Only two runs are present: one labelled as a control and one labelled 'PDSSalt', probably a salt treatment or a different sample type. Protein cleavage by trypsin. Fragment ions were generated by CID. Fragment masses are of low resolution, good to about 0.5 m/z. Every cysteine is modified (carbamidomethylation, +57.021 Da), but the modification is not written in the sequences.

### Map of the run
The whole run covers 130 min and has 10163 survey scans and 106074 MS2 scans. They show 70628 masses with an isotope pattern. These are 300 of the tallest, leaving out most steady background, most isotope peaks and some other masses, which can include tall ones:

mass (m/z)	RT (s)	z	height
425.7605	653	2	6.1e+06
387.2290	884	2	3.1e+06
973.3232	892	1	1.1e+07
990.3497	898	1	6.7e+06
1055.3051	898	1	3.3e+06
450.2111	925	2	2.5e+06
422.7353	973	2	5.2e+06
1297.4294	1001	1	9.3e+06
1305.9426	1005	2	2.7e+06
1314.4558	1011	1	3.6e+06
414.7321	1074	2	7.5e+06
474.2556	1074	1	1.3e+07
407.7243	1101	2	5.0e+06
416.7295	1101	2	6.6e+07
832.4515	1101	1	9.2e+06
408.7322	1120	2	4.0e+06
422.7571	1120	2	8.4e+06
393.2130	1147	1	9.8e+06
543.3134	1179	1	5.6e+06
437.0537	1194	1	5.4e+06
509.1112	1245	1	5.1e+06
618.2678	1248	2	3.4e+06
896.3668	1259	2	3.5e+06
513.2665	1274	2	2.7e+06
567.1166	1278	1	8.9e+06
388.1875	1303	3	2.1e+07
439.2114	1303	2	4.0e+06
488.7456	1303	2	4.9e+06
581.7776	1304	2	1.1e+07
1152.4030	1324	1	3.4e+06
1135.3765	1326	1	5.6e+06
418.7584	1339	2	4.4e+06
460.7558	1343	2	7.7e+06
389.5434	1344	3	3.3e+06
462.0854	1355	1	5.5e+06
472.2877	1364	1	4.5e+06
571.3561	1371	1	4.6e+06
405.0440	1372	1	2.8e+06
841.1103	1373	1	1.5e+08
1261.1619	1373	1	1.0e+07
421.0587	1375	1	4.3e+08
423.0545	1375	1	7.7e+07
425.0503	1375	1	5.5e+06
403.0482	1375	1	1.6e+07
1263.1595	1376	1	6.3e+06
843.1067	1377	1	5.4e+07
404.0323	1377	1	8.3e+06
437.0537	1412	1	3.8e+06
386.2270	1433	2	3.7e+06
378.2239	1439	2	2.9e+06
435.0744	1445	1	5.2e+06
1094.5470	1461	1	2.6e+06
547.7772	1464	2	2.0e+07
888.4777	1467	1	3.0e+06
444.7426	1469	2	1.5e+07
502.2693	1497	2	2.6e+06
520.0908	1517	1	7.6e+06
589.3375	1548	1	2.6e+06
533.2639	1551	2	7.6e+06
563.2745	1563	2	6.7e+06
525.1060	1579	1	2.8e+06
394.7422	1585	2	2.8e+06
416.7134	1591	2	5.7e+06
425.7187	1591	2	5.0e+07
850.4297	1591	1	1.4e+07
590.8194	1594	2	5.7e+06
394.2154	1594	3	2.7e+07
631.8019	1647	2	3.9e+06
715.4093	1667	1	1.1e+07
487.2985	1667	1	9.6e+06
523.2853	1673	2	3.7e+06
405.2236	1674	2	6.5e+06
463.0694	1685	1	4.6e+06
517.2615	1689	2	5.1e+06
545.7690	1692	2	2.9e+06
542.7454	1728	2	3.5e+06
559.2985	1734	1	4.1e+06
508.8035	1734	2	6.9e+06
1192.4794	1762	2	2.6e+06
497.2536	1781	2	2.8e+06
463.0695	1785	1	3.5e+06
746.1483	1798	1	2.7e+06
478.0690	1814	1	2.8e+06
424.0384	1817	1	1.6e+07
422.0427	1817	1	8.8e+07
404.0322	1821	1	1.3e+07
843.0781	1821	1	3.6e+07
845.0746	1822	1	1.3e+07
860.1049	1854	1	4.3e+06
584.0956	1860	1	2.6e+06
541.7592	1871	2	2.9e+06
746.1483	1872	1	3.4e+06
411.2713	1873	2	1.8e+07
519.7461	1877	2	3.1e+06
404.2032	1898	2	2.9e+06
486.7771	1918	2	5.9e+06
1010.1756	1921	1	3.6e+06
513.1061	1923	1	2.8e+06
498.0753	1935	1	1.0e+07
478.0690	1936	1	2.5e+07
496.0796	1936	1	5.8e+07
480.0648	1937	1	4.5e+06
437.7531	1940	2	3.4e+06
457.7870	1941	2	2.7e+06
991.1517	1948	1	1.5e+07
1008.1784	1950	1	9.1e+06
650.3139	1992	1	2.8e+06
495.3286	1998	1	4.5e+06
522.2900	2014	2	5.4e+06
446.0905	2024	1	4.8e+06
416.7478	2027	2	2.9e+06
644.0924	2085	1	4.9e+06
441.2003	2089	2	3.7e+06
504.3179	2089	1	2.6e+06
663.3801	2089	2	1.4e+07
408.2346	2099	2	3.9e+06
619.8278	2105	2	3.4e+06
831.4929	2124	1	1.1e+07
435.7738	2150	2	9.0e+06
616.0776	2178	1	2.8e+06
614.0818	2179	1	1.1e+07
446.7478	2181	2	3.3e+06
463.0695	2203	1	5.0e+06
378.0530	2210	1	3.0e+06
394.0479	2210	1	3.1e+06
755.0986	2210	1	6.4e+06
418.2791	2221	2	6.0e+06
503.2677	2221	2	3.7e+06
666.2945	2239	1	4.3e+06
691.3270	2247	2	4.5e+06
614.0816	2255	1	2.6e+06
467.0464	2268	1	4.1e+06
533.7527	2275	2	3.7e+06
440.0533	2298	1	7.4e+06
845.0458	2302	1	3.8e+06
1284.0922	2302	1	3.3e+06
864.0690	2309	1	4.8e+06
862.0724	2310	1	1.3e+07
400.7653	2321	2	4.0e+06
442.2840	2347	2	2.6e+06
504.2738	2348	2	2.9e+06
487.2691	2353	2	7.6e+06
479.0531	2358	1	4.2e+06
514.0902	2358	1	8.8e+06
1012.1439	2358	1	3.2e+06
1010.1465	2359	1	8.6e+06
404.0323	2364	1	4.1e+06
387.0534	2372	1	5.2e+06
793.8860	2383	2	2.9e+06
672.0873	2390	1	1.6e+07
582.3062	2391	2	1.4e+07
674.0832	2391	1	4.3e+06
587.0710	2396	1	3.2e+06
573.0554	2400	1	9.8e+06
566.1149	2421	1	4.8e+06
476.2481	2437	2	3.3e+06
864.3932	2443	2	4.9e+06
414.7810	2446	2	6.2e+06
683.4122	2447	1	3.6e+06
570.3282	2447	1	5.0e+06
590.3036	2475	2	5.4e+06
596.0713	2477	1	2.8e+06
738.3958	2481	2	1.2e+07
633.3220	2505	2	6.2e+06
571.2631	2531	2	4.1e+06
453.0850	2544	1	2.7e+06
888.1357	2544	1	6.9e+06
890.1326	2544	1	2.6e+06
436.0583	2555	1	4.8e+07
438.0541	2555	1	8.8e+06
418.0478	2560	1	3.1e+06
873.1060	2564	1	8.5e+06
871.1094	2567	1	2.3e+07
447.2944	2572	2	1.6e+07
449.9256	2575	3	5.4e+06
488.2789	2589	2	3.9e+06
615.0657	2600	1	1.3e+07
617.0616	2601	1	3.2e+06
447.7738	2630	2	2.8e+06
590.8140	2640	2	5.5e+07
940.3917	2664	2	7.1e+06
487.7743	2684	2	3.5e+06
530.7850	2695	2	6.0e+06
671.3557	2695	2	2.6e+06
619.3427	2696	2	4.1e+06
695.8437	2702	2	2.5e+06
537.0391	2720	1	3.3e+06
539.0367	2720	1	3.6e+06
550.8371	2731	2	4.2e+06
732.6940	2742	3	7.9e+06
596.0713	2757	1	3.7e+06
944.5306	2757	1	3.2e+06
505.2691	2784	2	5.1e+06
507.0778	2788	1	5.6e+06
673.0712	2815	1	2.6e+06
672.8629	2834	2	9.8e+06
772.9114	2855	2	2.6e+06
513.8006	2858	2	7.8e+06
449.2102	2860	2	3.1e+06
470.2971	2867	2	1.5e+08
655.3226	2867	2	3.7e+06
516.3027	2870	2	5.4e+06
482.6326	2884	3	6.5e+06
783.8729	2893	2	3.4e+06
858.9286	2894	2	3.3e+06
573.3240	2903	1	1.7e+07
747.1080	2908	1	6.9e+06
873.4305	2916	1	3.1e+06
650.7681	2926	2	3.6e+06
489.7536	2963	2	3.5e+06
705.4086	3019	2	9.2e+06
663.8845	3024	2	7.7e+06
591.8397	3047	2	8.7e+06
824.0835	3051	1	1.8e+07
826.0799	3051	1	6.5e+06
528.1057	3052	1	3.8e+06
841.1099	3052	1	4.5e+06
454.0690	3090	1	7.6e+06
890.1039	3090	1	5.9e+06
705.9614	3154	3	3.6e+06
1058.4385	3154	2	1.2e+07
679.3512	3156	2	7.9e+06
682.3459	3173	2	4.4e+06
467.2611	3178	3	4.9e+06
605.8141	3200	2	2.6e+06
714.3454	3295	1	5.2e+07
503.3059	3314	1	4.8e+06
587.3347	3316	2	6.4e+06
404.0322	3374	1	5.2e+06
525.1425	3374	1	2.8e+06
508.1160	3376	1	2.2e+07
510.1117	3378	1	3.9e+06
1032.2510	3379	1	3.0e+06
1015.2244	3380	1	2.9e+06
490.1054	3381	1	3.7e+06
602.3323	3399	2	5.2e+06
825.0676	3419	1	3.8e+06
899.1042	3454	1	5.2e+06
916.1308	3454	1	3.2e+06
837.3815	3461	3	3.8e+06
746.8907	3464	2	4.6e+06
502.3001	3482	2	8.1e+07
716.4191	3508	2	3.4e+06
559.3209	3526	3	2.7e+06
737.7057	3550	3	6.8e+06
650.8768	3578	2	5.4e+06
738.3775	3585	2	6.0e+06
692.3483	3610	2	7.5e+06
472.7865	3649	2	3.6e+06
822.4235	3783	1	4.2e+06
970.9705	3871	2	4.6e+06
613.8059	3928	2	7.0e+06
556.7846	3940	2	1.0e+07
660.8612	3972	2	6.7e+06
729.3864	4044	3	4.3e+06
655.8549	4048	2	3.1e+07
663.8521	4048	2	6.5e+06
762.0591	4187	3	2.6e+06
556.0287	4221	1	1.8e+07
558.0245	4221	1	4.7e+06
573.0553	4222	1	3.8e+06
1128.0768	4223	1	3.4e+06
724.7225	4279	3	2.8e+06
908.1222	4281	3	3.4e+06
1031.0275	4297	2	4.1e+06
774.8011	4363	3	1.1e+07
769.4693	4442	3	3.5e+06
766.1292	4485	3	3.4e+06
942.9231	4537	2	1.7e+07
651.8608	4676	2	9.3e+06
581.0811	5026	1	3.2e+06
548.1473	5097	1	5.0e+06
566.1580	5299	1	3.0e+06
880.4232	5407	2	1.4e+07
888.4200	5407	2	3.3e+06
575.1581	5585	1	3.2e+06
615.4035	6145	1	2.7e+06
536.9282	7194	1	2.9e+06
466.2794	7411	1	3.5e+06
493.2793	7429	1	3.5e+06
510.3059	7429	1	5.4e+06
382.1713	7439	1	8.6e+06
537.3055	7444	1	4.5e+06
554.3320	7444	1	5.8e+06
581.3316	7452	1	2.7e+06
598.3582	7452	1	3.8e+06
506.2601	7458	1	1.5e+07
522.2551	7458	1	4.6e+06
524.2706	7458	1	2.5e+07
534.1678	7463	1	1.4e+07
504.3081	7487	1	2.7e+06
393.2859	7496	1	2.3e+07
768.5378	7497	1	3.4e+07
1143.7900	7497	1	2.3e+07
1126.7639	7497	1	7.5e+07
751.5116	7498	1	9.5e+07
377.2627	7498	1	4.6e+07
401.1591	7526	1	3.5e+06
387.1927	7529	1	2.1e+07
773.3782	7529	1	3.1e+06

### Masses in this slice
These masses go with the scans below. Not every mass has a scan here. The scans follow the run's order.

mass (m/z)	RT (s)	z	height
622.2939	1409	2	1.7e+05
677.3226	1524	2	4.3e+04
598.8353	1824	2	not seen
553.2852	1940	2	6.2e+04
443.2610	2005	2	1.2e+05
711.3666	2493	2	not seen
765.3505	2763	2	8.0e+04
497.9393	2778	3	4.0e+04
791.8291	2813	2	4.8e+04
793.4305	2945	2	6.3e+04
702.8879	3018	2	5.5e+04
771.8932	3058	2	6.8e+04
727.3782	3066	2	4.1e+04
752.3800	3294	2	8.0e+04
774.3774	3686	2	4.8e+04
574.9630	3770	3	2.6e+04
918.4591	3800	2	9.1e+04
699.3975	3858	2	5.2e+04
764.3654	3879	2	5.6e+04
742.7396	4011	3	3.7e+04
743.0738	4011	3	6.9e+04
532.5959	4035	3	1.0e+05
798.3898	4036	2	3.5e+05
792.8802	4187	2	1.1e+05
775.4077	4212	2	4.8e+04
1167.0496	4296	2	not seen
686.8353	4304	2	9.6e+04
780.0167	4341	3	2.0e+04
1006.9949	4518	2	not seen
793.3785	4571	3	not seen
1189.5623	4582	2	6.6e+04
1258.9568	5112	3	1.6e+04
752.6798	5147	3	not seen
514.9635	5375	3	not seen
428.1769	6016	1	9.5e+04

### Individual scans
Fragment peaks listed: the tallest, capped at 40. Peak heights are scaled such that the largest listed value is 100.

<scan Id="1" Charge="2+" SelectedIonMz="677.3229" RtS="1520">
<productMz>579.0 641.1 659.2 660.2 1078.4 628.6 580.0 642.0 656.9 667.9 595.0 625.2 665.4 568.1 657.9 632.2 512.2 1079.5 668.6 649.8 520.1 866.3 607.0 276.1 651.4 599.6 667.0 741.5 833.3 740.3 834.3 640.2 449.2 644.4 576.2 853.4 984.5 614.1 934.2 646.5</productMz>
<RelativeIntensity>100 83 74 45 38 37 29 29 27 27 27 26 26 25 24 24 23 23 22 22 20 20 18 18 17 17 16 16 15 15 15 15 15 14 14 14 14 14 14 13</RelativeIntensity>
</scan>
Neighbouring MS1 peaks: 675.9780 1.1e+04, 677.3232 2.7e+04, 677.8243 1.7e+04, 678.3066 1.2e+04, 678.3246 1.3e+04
Annotation: 276.1 y2, 625.2 y5, 740.3 y6, 853.4 y7, 512.2 y9²⁺, 576.2 y10²⁺, 614.1 b6, 866.3 b8, 1078.4 b10, 668.6 parent-H2O²⁺, 1079.5 b10 iso1
Putative peptide: SDQGLIDHPDTR, probability 0.99

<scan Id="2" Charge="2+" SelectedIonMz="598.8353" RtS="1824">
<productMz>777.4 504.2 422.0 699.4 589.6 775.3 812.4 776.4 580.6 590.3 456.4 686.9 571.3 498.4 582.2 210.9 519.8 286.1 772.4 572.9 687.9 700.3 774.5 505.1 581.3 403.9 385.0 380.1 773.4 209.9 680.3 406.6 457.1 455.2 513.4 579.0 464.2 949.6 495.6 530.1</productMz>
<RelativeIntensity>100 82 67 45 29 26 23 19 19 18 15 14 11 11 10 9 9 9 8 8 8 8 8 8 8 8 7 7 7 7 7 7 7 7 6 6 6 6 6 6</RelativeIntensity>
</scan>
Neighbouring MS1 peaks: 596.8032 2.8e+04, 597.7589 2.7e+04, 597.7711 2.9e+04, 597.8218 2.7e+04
Annotation: 699.4 y7, 812.4 y8, 456.4 y9²⁺, 286.1 b3, 385.0 b4, 498.4 b5, 949.6 b10, 589.6 parent-H2O²⁺, 700.3 y7 iso1
Putative peptide: GEVVIGGHSITK, probability 0.90

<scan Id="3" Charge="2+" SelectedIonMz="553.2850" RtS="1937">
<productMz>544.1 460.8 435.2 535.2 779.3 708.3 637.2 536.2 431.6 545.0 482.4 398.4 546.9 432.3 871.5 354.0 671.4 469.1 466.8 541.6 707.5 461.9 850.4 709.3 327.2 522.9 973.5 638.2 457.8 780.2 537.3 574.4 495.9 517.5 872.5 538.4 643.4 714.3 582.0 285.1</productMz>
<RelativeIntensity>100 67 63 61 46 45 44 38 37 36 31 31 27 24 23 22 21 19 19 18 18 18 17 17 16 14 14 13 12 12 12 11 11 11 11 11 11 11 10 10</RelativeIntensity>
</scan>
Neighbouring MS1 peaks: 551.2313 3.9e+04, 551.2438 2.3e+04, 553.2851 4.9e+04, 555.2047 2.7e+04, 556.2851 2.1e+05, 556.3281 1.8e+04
Annotation: 435.2 y3, 637.2 y5, 708.3 y6, 779.3 y7, 850.4 y8, 482.4 y9²⁺, 327.2 b4, 398.4 b5, 469.1 b6, 671.4 b8, 544.1 parent-H2O²⁺, 638.2 y5 iso1, 709.3 y6 iso1, 780.2 y7 iso1
Putative peptide: AALAAASDPYR, probability 0.99

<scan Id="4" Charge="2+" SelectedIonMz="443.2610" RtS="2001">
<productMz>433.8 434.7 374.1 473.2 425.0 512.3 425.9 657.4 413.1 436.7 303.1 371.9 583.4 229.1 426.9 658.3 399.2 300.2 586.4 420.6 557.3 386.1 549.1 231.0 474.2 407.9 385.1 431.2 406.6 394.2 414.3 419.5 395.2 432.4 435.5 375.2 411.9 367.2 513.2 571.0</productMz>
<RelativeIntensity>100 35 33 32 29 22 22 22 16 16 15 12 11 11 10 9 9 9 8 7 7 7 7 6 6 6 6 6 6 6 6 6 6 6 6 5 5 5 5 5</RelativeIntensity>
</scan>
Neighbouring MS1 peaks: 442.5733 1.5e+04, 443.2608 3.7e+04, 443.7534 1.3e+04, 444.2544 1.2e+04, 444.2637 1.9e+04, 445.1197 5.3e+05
Annotation: 303.1 y3, 374.1 y4, 473.2 y5, 586.4 y6, 657.4 y7, 229.1 b2, 300.2 b3, 413.1 b4, 512.3 b5, 583.4 b6, 433.8 parent-H2O²⁺, 375.2 y4 iso1, 474.2 y5 iso1, 513.2 b5 iso1, 658.3 y7 iso1
Putative peptide: LDALVAGAR, probability 0.99

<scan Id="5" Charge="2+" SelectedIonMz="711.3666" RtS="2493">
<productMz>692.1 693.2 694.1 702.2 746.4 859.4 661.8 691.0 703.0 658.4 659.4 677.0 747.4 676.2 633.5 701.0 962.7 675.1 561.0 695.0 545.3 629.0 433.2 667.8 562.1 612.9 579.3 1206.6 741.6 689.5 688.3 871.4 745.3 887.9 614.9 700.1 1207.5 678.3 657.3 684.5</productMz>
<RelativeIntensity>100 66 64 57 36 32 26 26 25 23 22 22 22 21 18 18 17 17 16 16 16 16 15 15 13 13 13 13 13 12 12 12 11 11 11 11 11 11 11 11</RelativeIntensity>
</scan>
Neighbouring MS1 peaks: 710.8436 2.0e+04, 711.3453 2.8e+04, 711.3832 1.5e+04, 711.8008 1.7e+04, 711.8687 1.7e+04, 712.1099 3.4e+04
Annotation: 746.4 y7, 859.4 y8, 658.4 b7-H2O, 745.3 b8-H2O, 545.3 b6-H2O or y5-NH3, 702.2 parent-H2O²⁺, 747.4 y7 iso1
Putative peptide: YGTAGLLSPNTEAK, probability 0.90

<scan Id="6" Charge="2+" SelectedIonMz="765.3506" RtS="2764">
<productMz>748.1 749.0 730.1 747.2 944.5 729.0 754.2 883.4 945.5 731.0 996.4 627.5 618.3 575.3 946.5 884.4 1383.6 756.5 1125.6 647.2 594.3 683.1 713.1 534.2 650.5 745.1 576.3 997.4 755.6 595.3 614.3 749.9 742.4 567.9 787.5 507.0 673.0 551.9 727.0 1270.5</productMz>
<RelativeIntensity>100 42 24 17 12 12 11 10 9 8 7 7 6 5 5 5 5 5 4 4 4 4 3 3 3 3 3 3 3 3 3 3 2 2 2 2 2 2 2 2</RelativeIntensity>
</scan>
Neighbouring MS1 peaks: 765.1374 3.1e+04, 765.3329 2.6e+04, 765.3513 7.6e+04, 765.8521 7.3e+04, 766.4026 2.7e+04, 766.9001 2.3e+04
Annotation: 594.3 y6, 754.2 y7, 883.4 y8, 996.4 y9, 1125.6 y10, 534.2 b4, 647.2 b5, 1270.5 b11, 1383.6 b12, 884.4 y8 iso1, 997.4 y9 iso1
Putative peptide: FEQEIECGGGYIK, probability 0.99

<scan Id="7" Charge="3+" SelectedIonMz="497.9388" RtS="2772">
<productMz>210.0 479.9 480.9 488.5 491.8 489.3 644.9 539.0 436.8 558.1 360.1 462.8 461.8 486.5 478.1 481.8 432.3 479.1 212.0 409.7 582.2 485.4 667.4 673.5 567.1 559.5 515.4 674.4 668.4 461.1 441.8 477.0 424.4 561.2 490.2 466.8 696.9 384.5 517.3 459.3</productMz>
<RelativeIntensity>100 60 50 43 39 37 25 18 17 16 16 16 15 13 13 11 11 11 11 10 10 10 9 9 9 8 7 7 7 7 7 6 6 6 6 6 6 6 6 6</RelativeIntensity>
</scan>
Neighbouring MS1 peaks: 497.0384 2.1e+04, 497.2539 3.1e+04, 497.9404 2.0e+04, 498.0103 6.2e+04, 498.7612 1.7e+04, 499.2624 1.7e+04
Annotation: 360.1 y4, 459.3 y5, 409.7 y8²⁺, 559.5 y11²⁺, 561.2 b5, 517.3 b9²⁺, 567.1 b10²⁺, 644.9 b12²⁺, 673.5 b13²⁺ or y13-H2O²⁺
Putative peptide: KFVEGIEETVGVGK, probability 0.95

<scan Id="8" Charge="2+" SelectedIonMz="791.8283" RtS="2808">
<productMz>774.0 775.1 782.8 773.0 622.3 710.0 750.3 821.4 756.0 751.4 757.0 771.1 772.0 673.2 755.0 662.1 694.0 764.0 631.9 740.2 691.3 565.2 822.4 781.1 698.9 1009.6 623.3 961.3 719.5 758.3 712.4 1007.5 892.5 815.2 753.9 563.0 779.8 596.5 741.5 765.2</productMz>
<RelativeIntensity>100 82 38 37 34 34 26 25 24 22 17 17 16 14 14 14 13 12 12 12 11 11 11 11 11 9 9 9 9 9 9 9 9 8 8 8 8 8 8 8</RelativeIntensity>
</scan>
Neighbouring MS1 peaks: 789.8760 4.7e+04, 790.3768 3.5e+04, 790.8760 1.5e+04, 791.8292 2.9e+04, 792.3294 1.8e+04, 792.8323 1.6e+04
Annotation: 565.2 y4, 622.3 y5, 750.3 y6, 821.4 y7, 892.5 y8, 1007.5 y9, 691.3 b8, 961.3 b11, 673.2 b8-H2O, 815.2 b10-H2O, 782.8 parent-H2O²⁺, 623.3 y5 iso1, 822.4 y7 iso1
Putative peptide: GSDGGSDDAAQGGWFR, probability 0.99

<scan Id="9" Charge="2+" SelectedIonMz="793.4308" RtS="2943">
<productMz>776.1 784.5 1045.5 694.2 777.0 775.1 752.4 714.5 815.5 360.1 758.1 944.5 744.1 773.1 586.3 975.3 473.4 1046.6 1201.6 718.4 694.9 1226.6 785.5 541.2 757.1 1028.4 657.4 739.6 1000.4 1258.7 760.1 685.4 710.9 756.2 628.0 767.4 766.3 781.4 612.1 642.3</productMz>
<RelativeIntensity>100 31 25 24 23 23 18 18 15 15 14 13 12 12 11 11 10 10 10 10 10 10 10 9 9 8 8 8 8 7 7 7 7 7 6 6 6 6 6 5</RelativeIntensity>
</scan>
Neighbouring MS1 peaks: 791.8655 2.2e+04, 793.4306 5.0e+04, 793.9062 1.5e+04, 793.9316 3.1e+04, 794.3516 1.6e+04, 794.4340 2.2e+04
Annotation: 360.1 y3, 473.4 y4, 586.3 y5, 657.4 y6, 714.5 y7, 815.5 y8, 944.5 y9, 1045.5 y10, 1201.6 y12, 1258.7 y13, 744.1 y15²⁺, 541.2 b6, 642.3 b7, 1000.4 b11, 1226.6 b13, 1028.4 y10-NH3, 685.4 y14-H2O²⁺, 784.5 parent-H2O²⁺, 1046.6 y10 iso1
Putative peptide: VVEGGVTETGALLGQR, probability 0.99

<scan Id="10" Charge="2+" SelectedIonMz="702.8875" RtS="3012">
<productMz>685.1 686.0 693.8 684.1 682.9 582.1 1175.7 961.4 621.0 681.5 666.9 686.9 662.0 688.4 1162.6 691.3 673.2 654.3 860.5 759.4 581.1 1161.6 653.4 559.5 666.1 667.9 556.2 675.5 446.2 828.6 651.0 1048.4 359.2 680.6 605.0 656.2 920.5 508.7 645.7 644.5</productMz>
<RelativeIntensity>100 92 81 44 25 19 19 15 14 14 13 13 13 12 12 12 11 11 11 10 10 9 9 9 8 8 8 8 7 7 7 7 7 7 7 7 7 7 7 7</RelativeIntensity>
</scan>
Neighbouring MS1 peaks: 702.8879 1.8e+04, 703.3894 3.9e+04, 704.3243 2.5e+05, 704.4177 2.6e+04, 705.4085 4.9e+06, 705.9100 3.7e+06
Annotation: 359.2 y3, 446.2 y4, 559.5 y5, 688.4 y6, 759.4 y7, 860.5 y8, 961.4 y9, 1175.7 y11, 693.8 parent-H2O²⁺
Putative peptide: TQTLTTAEISALR, probability 0.99

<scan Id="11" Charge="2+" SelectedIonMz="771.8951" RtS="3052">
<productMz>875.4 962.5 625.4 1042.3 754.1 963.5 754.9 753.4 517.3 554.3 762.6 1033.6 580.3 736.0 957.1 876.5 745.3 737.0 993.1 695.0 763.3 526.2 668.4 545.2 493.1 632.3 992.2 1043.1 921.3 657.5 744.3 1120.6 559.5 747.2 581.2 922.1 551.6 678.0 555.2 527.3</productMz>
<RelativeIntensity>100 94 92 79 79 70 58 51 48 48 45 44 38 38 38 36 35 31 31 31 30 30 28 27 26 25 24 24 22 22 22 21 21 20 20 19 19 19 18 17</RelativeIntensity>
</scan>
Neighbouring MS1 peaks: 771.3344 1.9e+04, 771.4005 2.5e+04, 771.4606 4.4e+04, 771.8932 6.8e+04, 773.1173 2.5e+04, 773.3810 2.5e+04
Annotation: 493.1 y5, 580.3 y6, 875.4 y9, 962.5 y10, 1033.6 y11, 517.3 y11²⁺, 1120.6 y12, 678.0 y14²⁺, 668.4 b7, 747.2 b8-H2O, 762.6 parent-H2O²⁺, 876.5 y9 iso1
Putative peptide: STFSSASPVVSGAFAK, probability 0.90

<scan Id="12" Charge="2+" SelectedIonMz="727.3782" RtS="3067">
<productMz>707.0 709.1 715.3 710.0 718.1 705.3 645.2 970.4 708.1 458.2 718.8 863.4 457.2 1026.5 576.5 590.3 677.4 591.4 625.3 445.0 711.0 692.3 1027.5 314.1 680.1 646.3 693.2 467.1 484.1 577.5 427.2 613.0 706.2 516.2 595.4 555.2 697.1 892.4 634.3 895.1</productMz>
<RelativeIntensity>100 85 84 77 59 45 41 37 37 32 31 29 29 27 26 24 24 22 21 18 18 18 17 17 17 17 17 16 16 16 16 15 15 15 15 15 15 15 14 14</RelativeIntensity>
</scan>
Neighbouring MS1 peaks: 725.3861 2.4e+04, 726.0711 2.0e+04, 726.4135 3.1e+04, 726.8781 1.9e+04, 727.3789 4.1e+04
Annotation: 705.3 y7, 863.4 y9, 1026.5 y10, 314.1 b3, 427.2 b4, 590.3 b5, 677.4 b6, 718.1 parent-H2O²⁺, 718.8 parent-NH3²⁺, 706.2 y7 iso1, 1027.5 y10 iso1
Putative peptide: NQALYSAGPFGTVK at M+1, probability 0.50 / none of these, probability 0.50

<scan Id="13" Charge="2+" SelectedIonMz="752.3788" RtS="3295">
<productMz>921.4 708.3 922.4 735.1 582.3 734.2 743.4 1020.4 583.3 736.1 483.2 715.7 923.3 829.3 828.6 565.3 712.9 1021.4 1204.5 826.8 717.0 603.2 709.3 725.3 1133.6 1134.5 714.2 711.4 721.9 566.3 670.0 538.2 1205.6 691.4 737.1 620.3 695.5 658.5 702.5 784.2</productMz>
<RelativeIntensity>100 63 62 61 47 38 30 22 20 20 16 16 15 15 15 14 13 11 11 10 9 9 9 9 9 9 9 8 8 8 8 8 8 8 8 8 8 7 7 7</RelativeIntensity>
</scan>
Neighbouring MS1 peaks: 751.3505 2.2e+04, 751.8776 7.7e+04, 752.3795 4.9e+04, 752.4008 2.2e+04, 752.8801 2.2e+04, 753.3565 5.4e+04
Annotation: 921.4 y9, 1020.4 y10, 1133.6 y11, 1204.5 y12, 603.2 y12²⁺, 483.2 b5, 582.3 b6, 565.3 b6-NH3, 583.3 b6 iso1, 1021.4 y10 iso1, 1205.6 y12 iso1
Putative peptide: AQVALVPGDAFGDDK at M+1, probability 0.90

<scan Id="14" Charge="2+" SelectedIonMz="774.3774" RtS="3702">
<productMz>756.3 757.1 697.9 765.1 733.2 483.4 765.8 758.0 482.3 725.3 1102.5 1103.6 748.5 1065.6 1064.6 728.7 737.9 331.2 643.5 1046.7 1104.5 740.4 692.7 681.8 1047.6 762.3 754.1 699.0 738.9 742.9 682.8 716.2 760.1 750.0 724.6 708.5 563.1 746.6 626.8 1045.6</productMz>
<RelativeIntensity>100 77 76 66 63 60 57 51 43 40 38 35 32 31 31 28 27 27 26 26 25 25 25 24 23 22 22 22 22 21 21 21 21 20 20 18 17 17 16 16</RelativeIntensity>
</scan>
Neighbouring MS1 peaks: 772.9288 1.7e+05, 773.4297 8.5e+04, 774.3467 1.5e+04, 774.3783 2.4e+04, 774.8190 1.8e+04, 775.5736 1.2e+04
Annotation: 331.2 y3, 1102.5 y10, 708.5 y13²⁺, 765.1 parent-H2O²⁺, 765.8 parent-NH3²⁺
Putative peptide: MPSEPGLEFDIPSK at M+1, probability 0.40 / none of these, probability 0.60

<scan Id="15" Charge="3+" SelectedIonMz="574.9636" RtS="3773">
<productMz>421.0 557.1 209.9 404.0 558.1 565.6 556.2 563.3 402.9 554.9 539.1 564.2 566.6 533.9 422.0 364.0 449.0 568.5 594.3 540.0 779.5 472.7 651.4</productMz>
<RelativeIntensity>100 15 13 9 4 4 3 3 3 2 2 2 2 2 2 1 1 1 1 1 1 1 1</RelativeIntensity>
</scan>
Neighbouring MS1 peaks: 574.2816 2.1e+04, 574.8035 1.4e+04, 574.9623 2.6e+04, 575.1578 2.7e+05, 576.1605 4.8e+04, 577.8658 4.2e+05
Annotation: nothing assigned
Putative peptide: no peptide assigned

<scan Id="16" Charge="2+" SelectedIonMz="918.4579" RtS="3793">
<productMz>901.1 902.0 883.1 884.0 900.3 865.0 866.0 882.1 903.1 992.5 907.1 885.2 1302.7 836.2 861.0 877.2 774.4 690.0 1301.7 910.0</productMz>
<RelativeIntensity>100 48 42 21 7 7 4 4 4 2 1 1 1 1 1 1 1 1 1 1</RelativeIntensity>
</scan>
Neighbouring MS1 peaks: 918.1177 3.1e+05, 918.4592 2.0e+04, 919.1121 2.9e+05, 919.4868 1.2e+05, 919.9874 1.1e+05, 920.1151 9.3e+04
Annotation: 774.4 y8
Putative peptide: SSSSDAPLVAFGASDGVIR, probability 0.60 / none of these, probability 0.40

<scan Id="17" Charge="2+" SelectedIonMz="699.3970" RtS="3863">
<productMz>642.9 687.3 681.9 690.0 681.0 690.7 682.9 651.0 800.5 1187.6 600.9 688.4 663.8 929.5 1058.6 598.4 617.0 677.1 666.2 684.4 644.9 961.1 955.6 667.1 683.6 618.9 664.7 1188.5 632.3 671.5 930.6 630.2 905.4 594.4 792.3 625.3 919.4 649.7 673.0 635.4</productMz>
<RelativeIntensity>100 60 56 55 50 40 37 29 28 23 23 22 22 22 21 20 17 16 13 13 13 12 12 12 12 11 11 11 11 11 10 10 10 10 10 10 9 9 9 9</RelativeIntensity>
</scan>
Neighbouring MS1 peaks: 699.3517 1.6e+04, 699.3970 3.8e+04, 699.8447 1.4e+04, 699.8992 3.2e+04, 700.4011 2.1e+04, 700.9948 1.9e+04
Annotation: 687.3 y7, 800.5 y8, 929.5 y9, 1058.6 y10, 1187.6 y11, 594.4 y11²⁺, 642.9 y12²⁺, 690.0 parent-H2O²⁺, 688.4 y7 iso1, 930.6 y9 iso1, 1188.5 y11 iso1
Putative peptide: LPEEELGGLVTLK, probability 0.99

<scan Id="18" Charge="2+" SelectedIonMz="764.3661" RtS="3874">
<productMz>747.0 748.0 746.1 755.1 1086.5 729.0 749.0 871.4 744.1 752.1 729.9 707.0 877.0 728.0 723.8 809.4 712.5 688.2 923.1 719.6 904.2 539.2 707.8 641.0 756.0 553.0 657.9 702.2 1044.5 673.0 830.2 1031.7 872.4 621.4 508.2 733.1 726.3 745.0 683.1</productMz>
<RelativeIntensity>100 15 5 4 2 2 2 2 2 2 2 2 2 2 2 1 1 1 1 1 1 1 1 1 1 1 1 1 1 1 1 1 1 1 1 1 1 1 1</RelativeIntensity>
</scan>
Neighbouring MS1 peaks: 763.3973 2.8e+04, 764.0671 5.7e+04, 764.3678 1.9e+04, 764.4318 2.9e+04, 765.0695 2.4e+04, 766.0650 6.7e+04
Annotation: 1086.5 y9
Putative peptide: EALQYNGMIDAFR, probability 0.90

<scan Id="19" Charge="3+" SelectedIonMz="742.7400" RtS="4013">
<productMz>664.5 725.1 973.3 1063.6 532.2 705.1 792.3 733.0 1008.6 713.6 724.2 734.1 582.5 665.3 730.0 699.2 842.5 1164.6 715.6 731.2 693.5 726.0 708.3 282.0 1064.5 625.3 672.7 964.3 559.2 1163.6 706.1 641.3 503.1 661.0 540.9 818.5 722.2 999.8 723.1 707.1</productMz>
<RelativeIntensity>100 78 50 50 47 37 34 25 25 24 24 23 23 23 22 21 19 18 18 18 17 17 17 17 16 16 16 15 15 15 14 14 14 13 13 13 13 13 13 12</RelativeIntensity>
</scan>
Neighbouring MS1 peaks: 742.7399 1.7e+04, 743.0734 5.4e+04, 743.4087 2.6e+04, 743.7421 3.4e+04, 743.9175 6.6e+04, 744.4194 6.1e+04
Annotation: 708.3 y6, 1063.6 y9, 1164.6 y10, 973.3 y17²⁺, 1008.6 y18²⁺, 672.7 y18³⁺, 282.0 b3, 818.5 b8, 1163.6 b11, 582.5 b11²⁺, 532.2 b10²⁺ or y9²⁺, 705.1 y12²⁺ or y19³⁺, 1064.5 y9 iso1
Putative peptide: LPAPTKPLPFTPEELEFTAK, probability 0.90

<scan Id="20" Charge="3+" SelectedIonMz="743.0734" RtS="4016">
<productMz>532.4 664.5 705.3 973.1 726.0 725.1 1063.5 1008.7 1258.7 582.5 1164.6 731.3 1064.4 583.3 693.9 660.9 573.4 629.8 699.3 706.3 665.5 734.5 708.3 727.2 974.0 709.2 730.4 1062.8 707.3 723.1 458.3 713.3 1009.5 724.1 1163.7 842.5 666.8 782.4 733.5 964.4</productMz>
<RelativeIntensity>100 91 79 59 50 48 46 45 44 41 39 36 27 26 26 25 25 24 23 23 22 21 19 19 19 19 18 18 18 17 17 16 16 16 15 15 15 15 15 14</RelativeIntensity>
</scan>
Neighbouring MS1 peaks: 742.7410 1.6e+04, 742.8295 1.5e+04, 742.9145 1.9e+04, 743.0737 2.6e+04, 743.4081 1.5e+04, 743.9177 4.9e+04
Annotation: 708.3 y6, 1063.5 y9, 1164.6 y10, 973.1 y17²⁺, 1008.7 y18²⁺, 458.3 b9²⁺, 1163.7 b11, 582.5 b11²⁺, 573.4 b11-H2O²⁺, 705.3 b7 or y12²⁺, 1064.4 y9 iso1
Putative peptide: LPAPTKPLPFTPEELEFTAK at M+1, probability 0.90

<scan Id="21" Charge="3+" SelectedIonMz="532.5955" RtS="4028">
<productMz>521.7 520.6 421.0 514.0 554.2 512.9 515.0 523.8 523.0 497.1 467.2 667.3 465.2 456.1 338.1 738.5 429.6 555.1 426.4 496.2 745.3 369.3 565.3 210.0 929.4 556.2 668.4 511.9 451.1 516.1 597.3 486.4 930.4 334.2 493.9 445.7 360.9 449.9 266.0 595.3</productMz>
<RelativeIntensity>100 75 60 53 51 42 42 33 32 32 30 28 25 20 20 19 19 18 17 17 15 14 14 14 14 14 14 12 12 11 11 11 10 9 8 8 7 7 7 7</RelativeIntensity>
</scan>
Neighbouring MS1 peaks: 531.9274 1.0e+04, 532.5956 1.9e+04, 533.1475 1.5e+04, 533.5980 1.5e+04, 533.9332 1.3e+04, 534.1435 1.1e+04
Annotation: 338.1 y2, 467.2 y3, 554.2 y4, 667.3 y5, 334.2 y5²⁺, 426.4 y7²⁺, 597.3 y10²⁺, 745.3 b6, 429.6 b7²⁺, 929.4 b8, 465.2 b8²⁺, 521.7 b9²⁺, 565.3 b10²⁺, 360.9 y6-H2O²⁺, 456.1 b8-H2O²⁺, 512.9 b9-H2O²⁺, 555.1 y4 iso1, 668.4 y5 iso1, 930.4 b8 iso1
Putative peptide: ELCDQVLALSEYR, probability 0.99

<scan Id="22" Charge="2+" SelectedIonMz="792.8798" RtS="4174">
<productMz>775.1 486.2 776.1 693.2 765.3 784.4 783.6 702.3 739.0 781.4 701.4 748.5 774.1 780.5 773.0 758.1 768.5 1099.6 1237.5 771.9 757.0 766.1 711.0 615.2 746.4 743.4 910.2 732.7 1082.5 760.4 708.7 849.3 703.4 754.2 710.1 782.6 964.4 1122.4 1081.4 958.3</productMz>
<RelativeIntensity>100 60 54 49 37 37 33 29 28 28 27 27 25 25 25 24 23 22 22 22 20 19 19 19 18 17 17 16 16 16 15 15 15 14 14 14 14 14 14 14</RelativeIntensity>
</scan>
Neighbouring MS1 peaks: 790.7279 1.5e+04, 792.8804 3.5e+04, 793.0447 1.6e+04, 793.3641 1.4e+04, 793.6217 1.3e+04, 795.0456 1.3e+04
Annotation: 486.2 y4, 615.2 y5, 702.3 y6, 849.3 y7, 964.4 y8, 1122.4 y10, 1237.5 y11, 693.2 y12²⁺, 1099.6 b10, 1081.4 b10-H2O, 783.6 parent-H2O²⁺, 703.4 y6 iso1
Putative peptide: SLFDGTDFSEPLTR, probability 0.99

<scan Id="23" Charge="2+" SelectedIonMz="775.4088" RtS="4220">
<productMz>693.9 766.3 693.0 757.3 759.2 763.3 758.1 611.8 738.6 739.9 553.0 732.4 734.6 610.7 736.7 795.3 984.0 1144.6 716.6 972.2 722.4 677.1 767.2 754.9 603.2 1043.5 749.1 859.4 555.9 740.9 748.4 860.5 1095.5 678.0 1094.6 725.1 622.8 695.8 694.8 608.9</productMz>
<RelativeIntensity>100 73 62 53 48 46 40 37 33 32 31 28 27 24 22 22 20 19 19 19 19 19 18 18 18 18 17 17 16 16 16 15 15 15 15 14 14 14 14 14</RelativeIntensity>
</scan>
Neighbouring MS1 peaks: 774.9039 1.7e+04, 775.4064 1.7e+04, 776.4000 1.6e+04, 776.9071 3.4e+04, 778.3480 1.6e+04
Annotation: 1094.6 y10, 766.3 parent-H2O²⁺
Putative peptide: NDLLTEGTFALVEK, probability 0.50 / none of these, probability 0.50

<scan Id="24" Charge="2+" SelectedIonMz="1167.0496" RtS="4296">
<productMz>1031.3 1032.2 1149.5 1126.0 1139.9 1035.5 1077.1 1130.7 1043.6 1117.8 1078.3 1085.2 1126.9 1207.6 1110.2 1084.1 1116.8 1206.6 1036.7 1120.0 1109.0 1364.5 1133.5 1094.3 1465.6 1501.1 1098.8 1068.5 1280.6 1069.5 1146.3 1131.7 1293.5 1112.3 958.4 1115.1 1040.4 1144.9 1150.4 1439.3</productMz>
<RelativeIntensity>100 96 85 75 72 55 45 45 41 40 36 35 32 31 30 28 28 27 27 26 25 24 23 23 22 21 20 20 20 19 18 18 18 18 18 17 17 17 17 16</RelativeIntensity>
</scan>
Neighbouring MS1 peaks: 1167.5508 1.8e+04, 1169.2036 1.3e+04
Annotation: 1035.5 y9, 1149.5 y10, 1206.6 y11, 1293.5 y12, 1364.5 y13, 1465.6 y14, 1040.4 b9, 1036.7 y9 iso1, 1150.4 y10 iso1
Putative peptide: DFYNSQLTASGNPYDDTLLAK, probability 0.90

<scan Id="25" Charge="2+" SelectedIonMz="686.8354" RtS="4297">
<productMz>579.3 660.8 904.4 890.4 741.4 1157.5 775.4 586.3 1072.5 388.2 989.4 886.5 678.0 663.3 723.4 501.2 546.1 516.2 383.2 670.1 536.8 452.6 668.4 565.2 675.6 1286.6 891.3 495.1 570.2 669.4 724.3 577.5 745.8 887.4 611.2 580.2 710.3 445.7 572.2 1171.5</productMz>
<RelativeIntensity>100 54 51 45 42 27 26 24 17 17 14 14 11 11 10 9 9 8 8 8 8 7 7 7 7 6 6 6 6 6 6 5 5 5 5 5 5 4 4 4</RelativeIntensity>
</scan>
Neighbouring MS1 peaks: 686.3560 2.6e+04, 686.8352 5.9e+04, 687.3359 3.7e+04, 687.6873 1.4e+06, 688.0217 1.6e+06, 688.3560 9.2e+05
Annotation: 516.2 y5, 663.3 y6, 611.2 b5, 710.3 b6, 886.5 a8, 678.0 parent-H2O²⁺
Putative peptide: DFNYAVFGLGNR, probability 0.90

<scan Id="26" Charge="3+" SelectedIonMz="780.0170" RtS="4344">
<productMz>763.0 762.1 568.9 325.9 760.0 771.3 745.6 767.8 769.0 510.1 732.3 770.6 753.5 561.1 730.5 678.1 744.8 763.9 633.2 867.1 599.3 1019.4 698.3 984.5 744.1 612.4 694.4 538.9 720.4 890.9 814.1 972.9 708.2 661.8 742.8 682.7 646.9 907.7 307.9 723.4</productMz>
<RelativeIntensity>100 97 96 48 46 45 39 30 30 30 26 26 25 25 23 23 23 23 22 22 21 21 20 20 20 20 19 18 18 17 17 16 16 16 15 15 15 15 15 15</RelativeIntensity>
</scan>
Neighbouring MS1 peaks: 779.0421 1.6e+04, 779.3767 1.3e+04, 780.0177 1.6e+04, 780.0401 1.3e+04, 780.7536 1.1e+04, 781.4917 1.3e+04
Annotation: 694.4 y6, 1019.4 y9, 538.9 y10²⁺, 612.4 y11²⁺, 678.1 y12²⁺, 984.5 b9, 814.1 b15-H2O²⁺, 972.9 b18-H2O²⁺
Putative peptide: YSGDTPYSLMFGPDICGTQTK, probability 0.90

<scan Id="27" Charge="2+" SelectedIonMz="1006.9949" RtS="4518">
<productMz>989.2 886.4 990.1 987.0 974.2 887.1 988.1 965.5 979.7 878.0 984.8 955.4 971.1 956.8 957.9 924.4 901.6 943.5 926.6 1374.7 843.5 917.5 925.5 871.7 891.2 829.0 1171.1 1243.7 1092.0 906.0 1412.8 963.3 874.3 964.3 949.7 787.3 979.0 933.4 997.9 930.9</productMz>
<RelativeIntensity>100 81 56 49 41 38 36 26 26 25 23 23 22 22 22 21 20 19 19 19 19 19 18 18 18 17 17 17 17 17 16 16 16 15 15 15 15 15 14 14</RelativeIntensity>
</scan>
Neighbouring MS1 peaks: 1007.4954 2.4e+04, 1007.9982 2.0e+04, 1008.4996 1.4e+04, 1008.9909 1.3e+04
Annotation: 965.5 y10, 1412.8 y13, 886.4 y16²⁺, 787.3 b7, 901.6 b8, 997.9 parent-H2O²⁺
Putative peptide: GAIPVYWNFNYGAAGDGLK, probability 0.90

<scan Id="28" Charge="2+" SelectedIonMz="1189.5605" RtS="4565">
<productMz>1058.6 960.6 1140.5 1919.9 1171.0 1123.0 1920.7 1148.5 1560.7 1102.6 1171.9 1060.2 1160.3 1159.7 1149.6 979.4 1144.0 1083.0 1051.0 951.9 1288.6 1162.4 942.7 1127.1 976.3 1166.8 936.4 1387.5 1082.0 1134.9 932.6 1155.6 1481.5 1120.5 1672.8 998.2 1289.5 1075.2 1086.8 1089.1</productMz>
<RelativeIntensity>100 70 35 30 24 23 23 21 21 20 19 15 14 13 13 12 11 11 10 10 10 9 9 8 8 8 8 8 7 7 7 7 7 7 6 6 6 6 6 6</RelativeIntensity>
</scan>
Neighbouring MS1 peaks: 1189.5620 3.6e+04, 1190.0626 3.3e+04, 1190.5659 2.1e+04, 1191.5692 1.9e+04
Annotation: 1060.2 y10, 1288.6 y12, 1560.7 y15, 1919.9 y18, 960.6 y18²⁺, 1058.6 y20²⁺, 932.6 b8, 1481.5 b13, 1289.5 y12 iso1, 1920.7 y18 iso1
Putative peptide: DFPVPYVNSAVEYSEVGGGYTK, probability 0.90

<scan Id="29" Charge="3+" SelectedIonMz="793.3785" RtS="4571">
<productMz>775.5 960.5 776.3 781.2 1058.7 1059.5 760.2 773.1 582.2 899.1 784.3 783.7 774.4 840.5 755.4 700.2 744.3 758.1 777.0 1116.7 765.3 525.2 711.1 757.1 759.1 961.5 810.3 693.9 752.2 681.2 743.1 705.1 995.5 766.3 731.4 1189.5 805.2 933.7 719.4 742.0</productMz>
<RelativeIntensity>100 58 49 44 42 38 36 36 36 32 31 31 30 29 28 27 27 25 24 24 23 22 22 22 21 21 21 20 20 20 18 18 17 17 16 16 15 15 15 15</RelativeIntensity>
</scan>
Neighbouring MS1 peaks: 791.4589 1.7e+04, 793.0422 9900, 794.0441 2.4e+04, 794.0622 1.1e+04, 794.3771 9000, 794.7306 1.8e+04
Annotation: 525.2 y5, 582.2 y6, 681.2 y7, 810.3 y8, 781.2 y15²⁺, 960.5 y18²⁺, 1058.7 y20²⁺, 719.4 b6, 899.1 b16²⁺, 1116.7 b21²⁺, 840.5 b15-H2O²⁺, 1189.5 y11 or b11
Putative peptide: DFPVPYVNSAVEYSEVGGGYTK, probability 0.90

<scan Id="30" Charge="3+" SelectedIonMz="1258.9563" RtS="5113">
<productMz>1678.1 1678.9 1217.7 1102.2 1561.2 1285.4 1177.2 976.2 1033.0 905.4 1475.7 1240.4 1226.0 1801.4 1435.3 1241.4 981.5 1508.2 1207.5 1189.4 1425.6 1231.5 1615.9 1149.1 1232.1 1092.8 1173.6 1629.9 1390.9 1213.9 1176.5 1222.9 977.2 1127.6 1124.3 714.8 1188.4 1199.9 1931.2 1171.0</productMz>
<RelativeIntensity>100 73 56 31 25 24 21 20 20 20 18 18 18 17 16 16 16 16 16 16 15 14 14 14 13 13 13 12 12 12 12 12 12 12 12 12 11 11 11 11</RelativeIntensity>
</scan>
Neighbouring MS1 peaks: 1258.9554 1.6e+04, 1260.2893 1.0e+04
Annotation: 905.4 y8, 1475.7 y14, 1425.6 b13, 976.2 b18²⁺, 1033.0 b19²⁺, 1207.5 b22²⁺, 1285.4 b24²⁺, 1678.1 b32²⁺
Putative peptide: RVEPTAPESGCLQPSDIILSFDGVDIANDGTVPFR at M+2, probability 0.60 / none of these, probability 0.40

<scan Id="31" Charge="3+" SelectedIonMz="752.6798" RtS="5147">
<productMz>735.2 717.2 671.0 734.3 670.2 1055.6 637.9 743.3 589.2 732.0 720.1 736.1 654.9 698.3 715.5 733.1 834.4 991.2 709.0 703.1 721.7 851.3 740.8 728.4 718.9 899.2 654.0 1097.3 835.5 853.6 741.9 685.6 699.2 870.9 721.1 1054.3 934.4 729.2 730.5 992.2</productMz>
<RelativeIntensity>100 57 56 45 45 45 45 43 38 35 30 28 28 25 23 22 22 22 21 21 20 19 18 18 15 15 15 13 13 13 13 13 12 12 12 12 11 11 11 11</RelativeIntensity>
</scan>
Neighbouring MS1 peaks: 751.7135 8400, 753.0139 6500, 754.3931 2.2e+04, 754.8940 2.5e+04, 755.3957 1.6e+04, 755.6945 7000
Annotation: 589.2 y5, 720.1 y6, 851.3 y7, 1097.3 y9, 670.2 y11²⁺, 637.9 b12²⁺, 834.4 b15²⁺, 934.4 b17²⁺, 991.2 b18²⁺, 1055.6 b19²⁺, 899.2 b16²⁺ or b9-H2O, 721.1 y6 iso1
Putative peptide: KSGLIDDMGIEDMMMEALEK, probability 0.99

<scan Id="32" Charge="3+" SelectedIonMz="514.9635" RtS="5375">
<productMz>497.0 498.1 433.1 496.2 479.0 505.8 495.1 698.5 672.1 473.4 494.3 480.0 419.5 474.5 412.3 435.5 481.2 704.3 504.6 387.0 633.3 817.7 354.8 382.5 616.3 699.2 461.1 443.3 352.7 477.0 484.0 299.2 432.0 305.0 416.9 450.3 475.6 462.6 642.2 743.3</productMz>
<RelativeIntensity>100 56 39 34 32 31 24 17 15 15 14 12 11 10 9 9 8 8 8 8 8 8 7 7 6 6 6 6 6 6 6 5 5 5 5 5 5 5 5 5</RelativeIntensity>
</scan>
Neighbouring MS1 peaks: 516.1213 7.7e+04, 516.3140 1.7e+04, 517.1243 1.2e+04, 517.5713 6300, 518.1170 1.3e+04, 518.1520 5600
Annotation: 633.3 y5, 704.3 y6, 352.7 y6²⁺, 473.4 y8²⁺, 672.1 y12²⁺, 299.2 b7²⁺, 419.5 b9²⁺, 616.3 y5-NH3, 698.5 b14²⁺ or y13-H2O²⁺
Putative peptide: GAALNAVQIAEMLLK at M+1, probability 0.99

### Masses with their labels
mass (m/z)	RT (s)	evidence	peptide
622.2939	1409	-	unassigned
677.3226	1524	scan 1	SDQGLIDHPDTR
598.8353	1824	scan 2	GEVVIGGHSITK
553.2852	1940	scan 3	AALAAASDPYR
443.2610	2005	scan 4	LDALVAGAR
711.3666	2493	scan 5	YGTAGLLSPNTEAK
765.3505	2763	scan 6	FEQEIECGGGYIK
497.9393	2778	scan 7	KFVEGIEETVGVGK
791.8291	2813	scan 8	GSDGGSDDAAQGGWFR
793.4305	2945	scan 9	VVEGGVTETGALLGQR
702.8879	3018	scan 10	TQTLTTAEISALR
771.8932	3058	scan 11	STFSSASPVVSGAFAK
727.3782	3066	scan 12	NQALYSAGPFGTVK at M+1 (uncertain)
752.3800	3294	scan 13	AQVALVPGDAFGDDK at M+1
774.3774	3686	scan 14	MPSEPGLEFDIPSK at M+1 (only a guess)
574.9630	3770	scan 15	unassigned
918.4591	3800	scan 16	SSSSDAPLVAFGASDGVIR (uncertain)
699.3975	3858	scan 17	LPEEELGGLVTLK
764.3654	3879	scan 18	EALQYNGMIDAFR
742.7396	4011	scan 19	LPAPTKPLPFTPEELEFTAK
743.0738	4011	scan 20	LPAPTKPLPFTPEELEFTAK at M+1
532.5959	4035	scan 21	ELCDQVLALSEYR
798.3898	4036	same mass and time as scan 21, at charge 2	ELCDQVLALSEYR
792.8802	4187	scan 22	SLFDGTDFSEPLTR
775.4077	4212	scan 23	NDLLTEGTFALVEK (only a guess)
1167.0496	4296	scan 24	DFYNSQLTASGNPYDDTLLAK
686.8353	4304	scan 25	DFNYAVFGLGNR
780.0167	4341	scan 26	YSGDTPYSLMFGPDICGTQTK
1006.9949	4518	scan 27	GAIPVYWNFNYGAAGDGLK
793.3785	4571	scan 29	DFPVPYVNSAVEYSEVGGGYTK
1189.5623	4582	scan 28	DFPVPYVNSAVEYSEVGGGYTK
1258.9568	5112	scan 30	RVEPTAPESGCLQPSDIILSFDGVDIANDGTVPFR at M+2 (uncertain)
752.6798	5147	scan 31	KSGLIDDMGIEDMMMEALEK
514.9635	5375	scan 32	GAALNAVQIAEMLLK at M+1
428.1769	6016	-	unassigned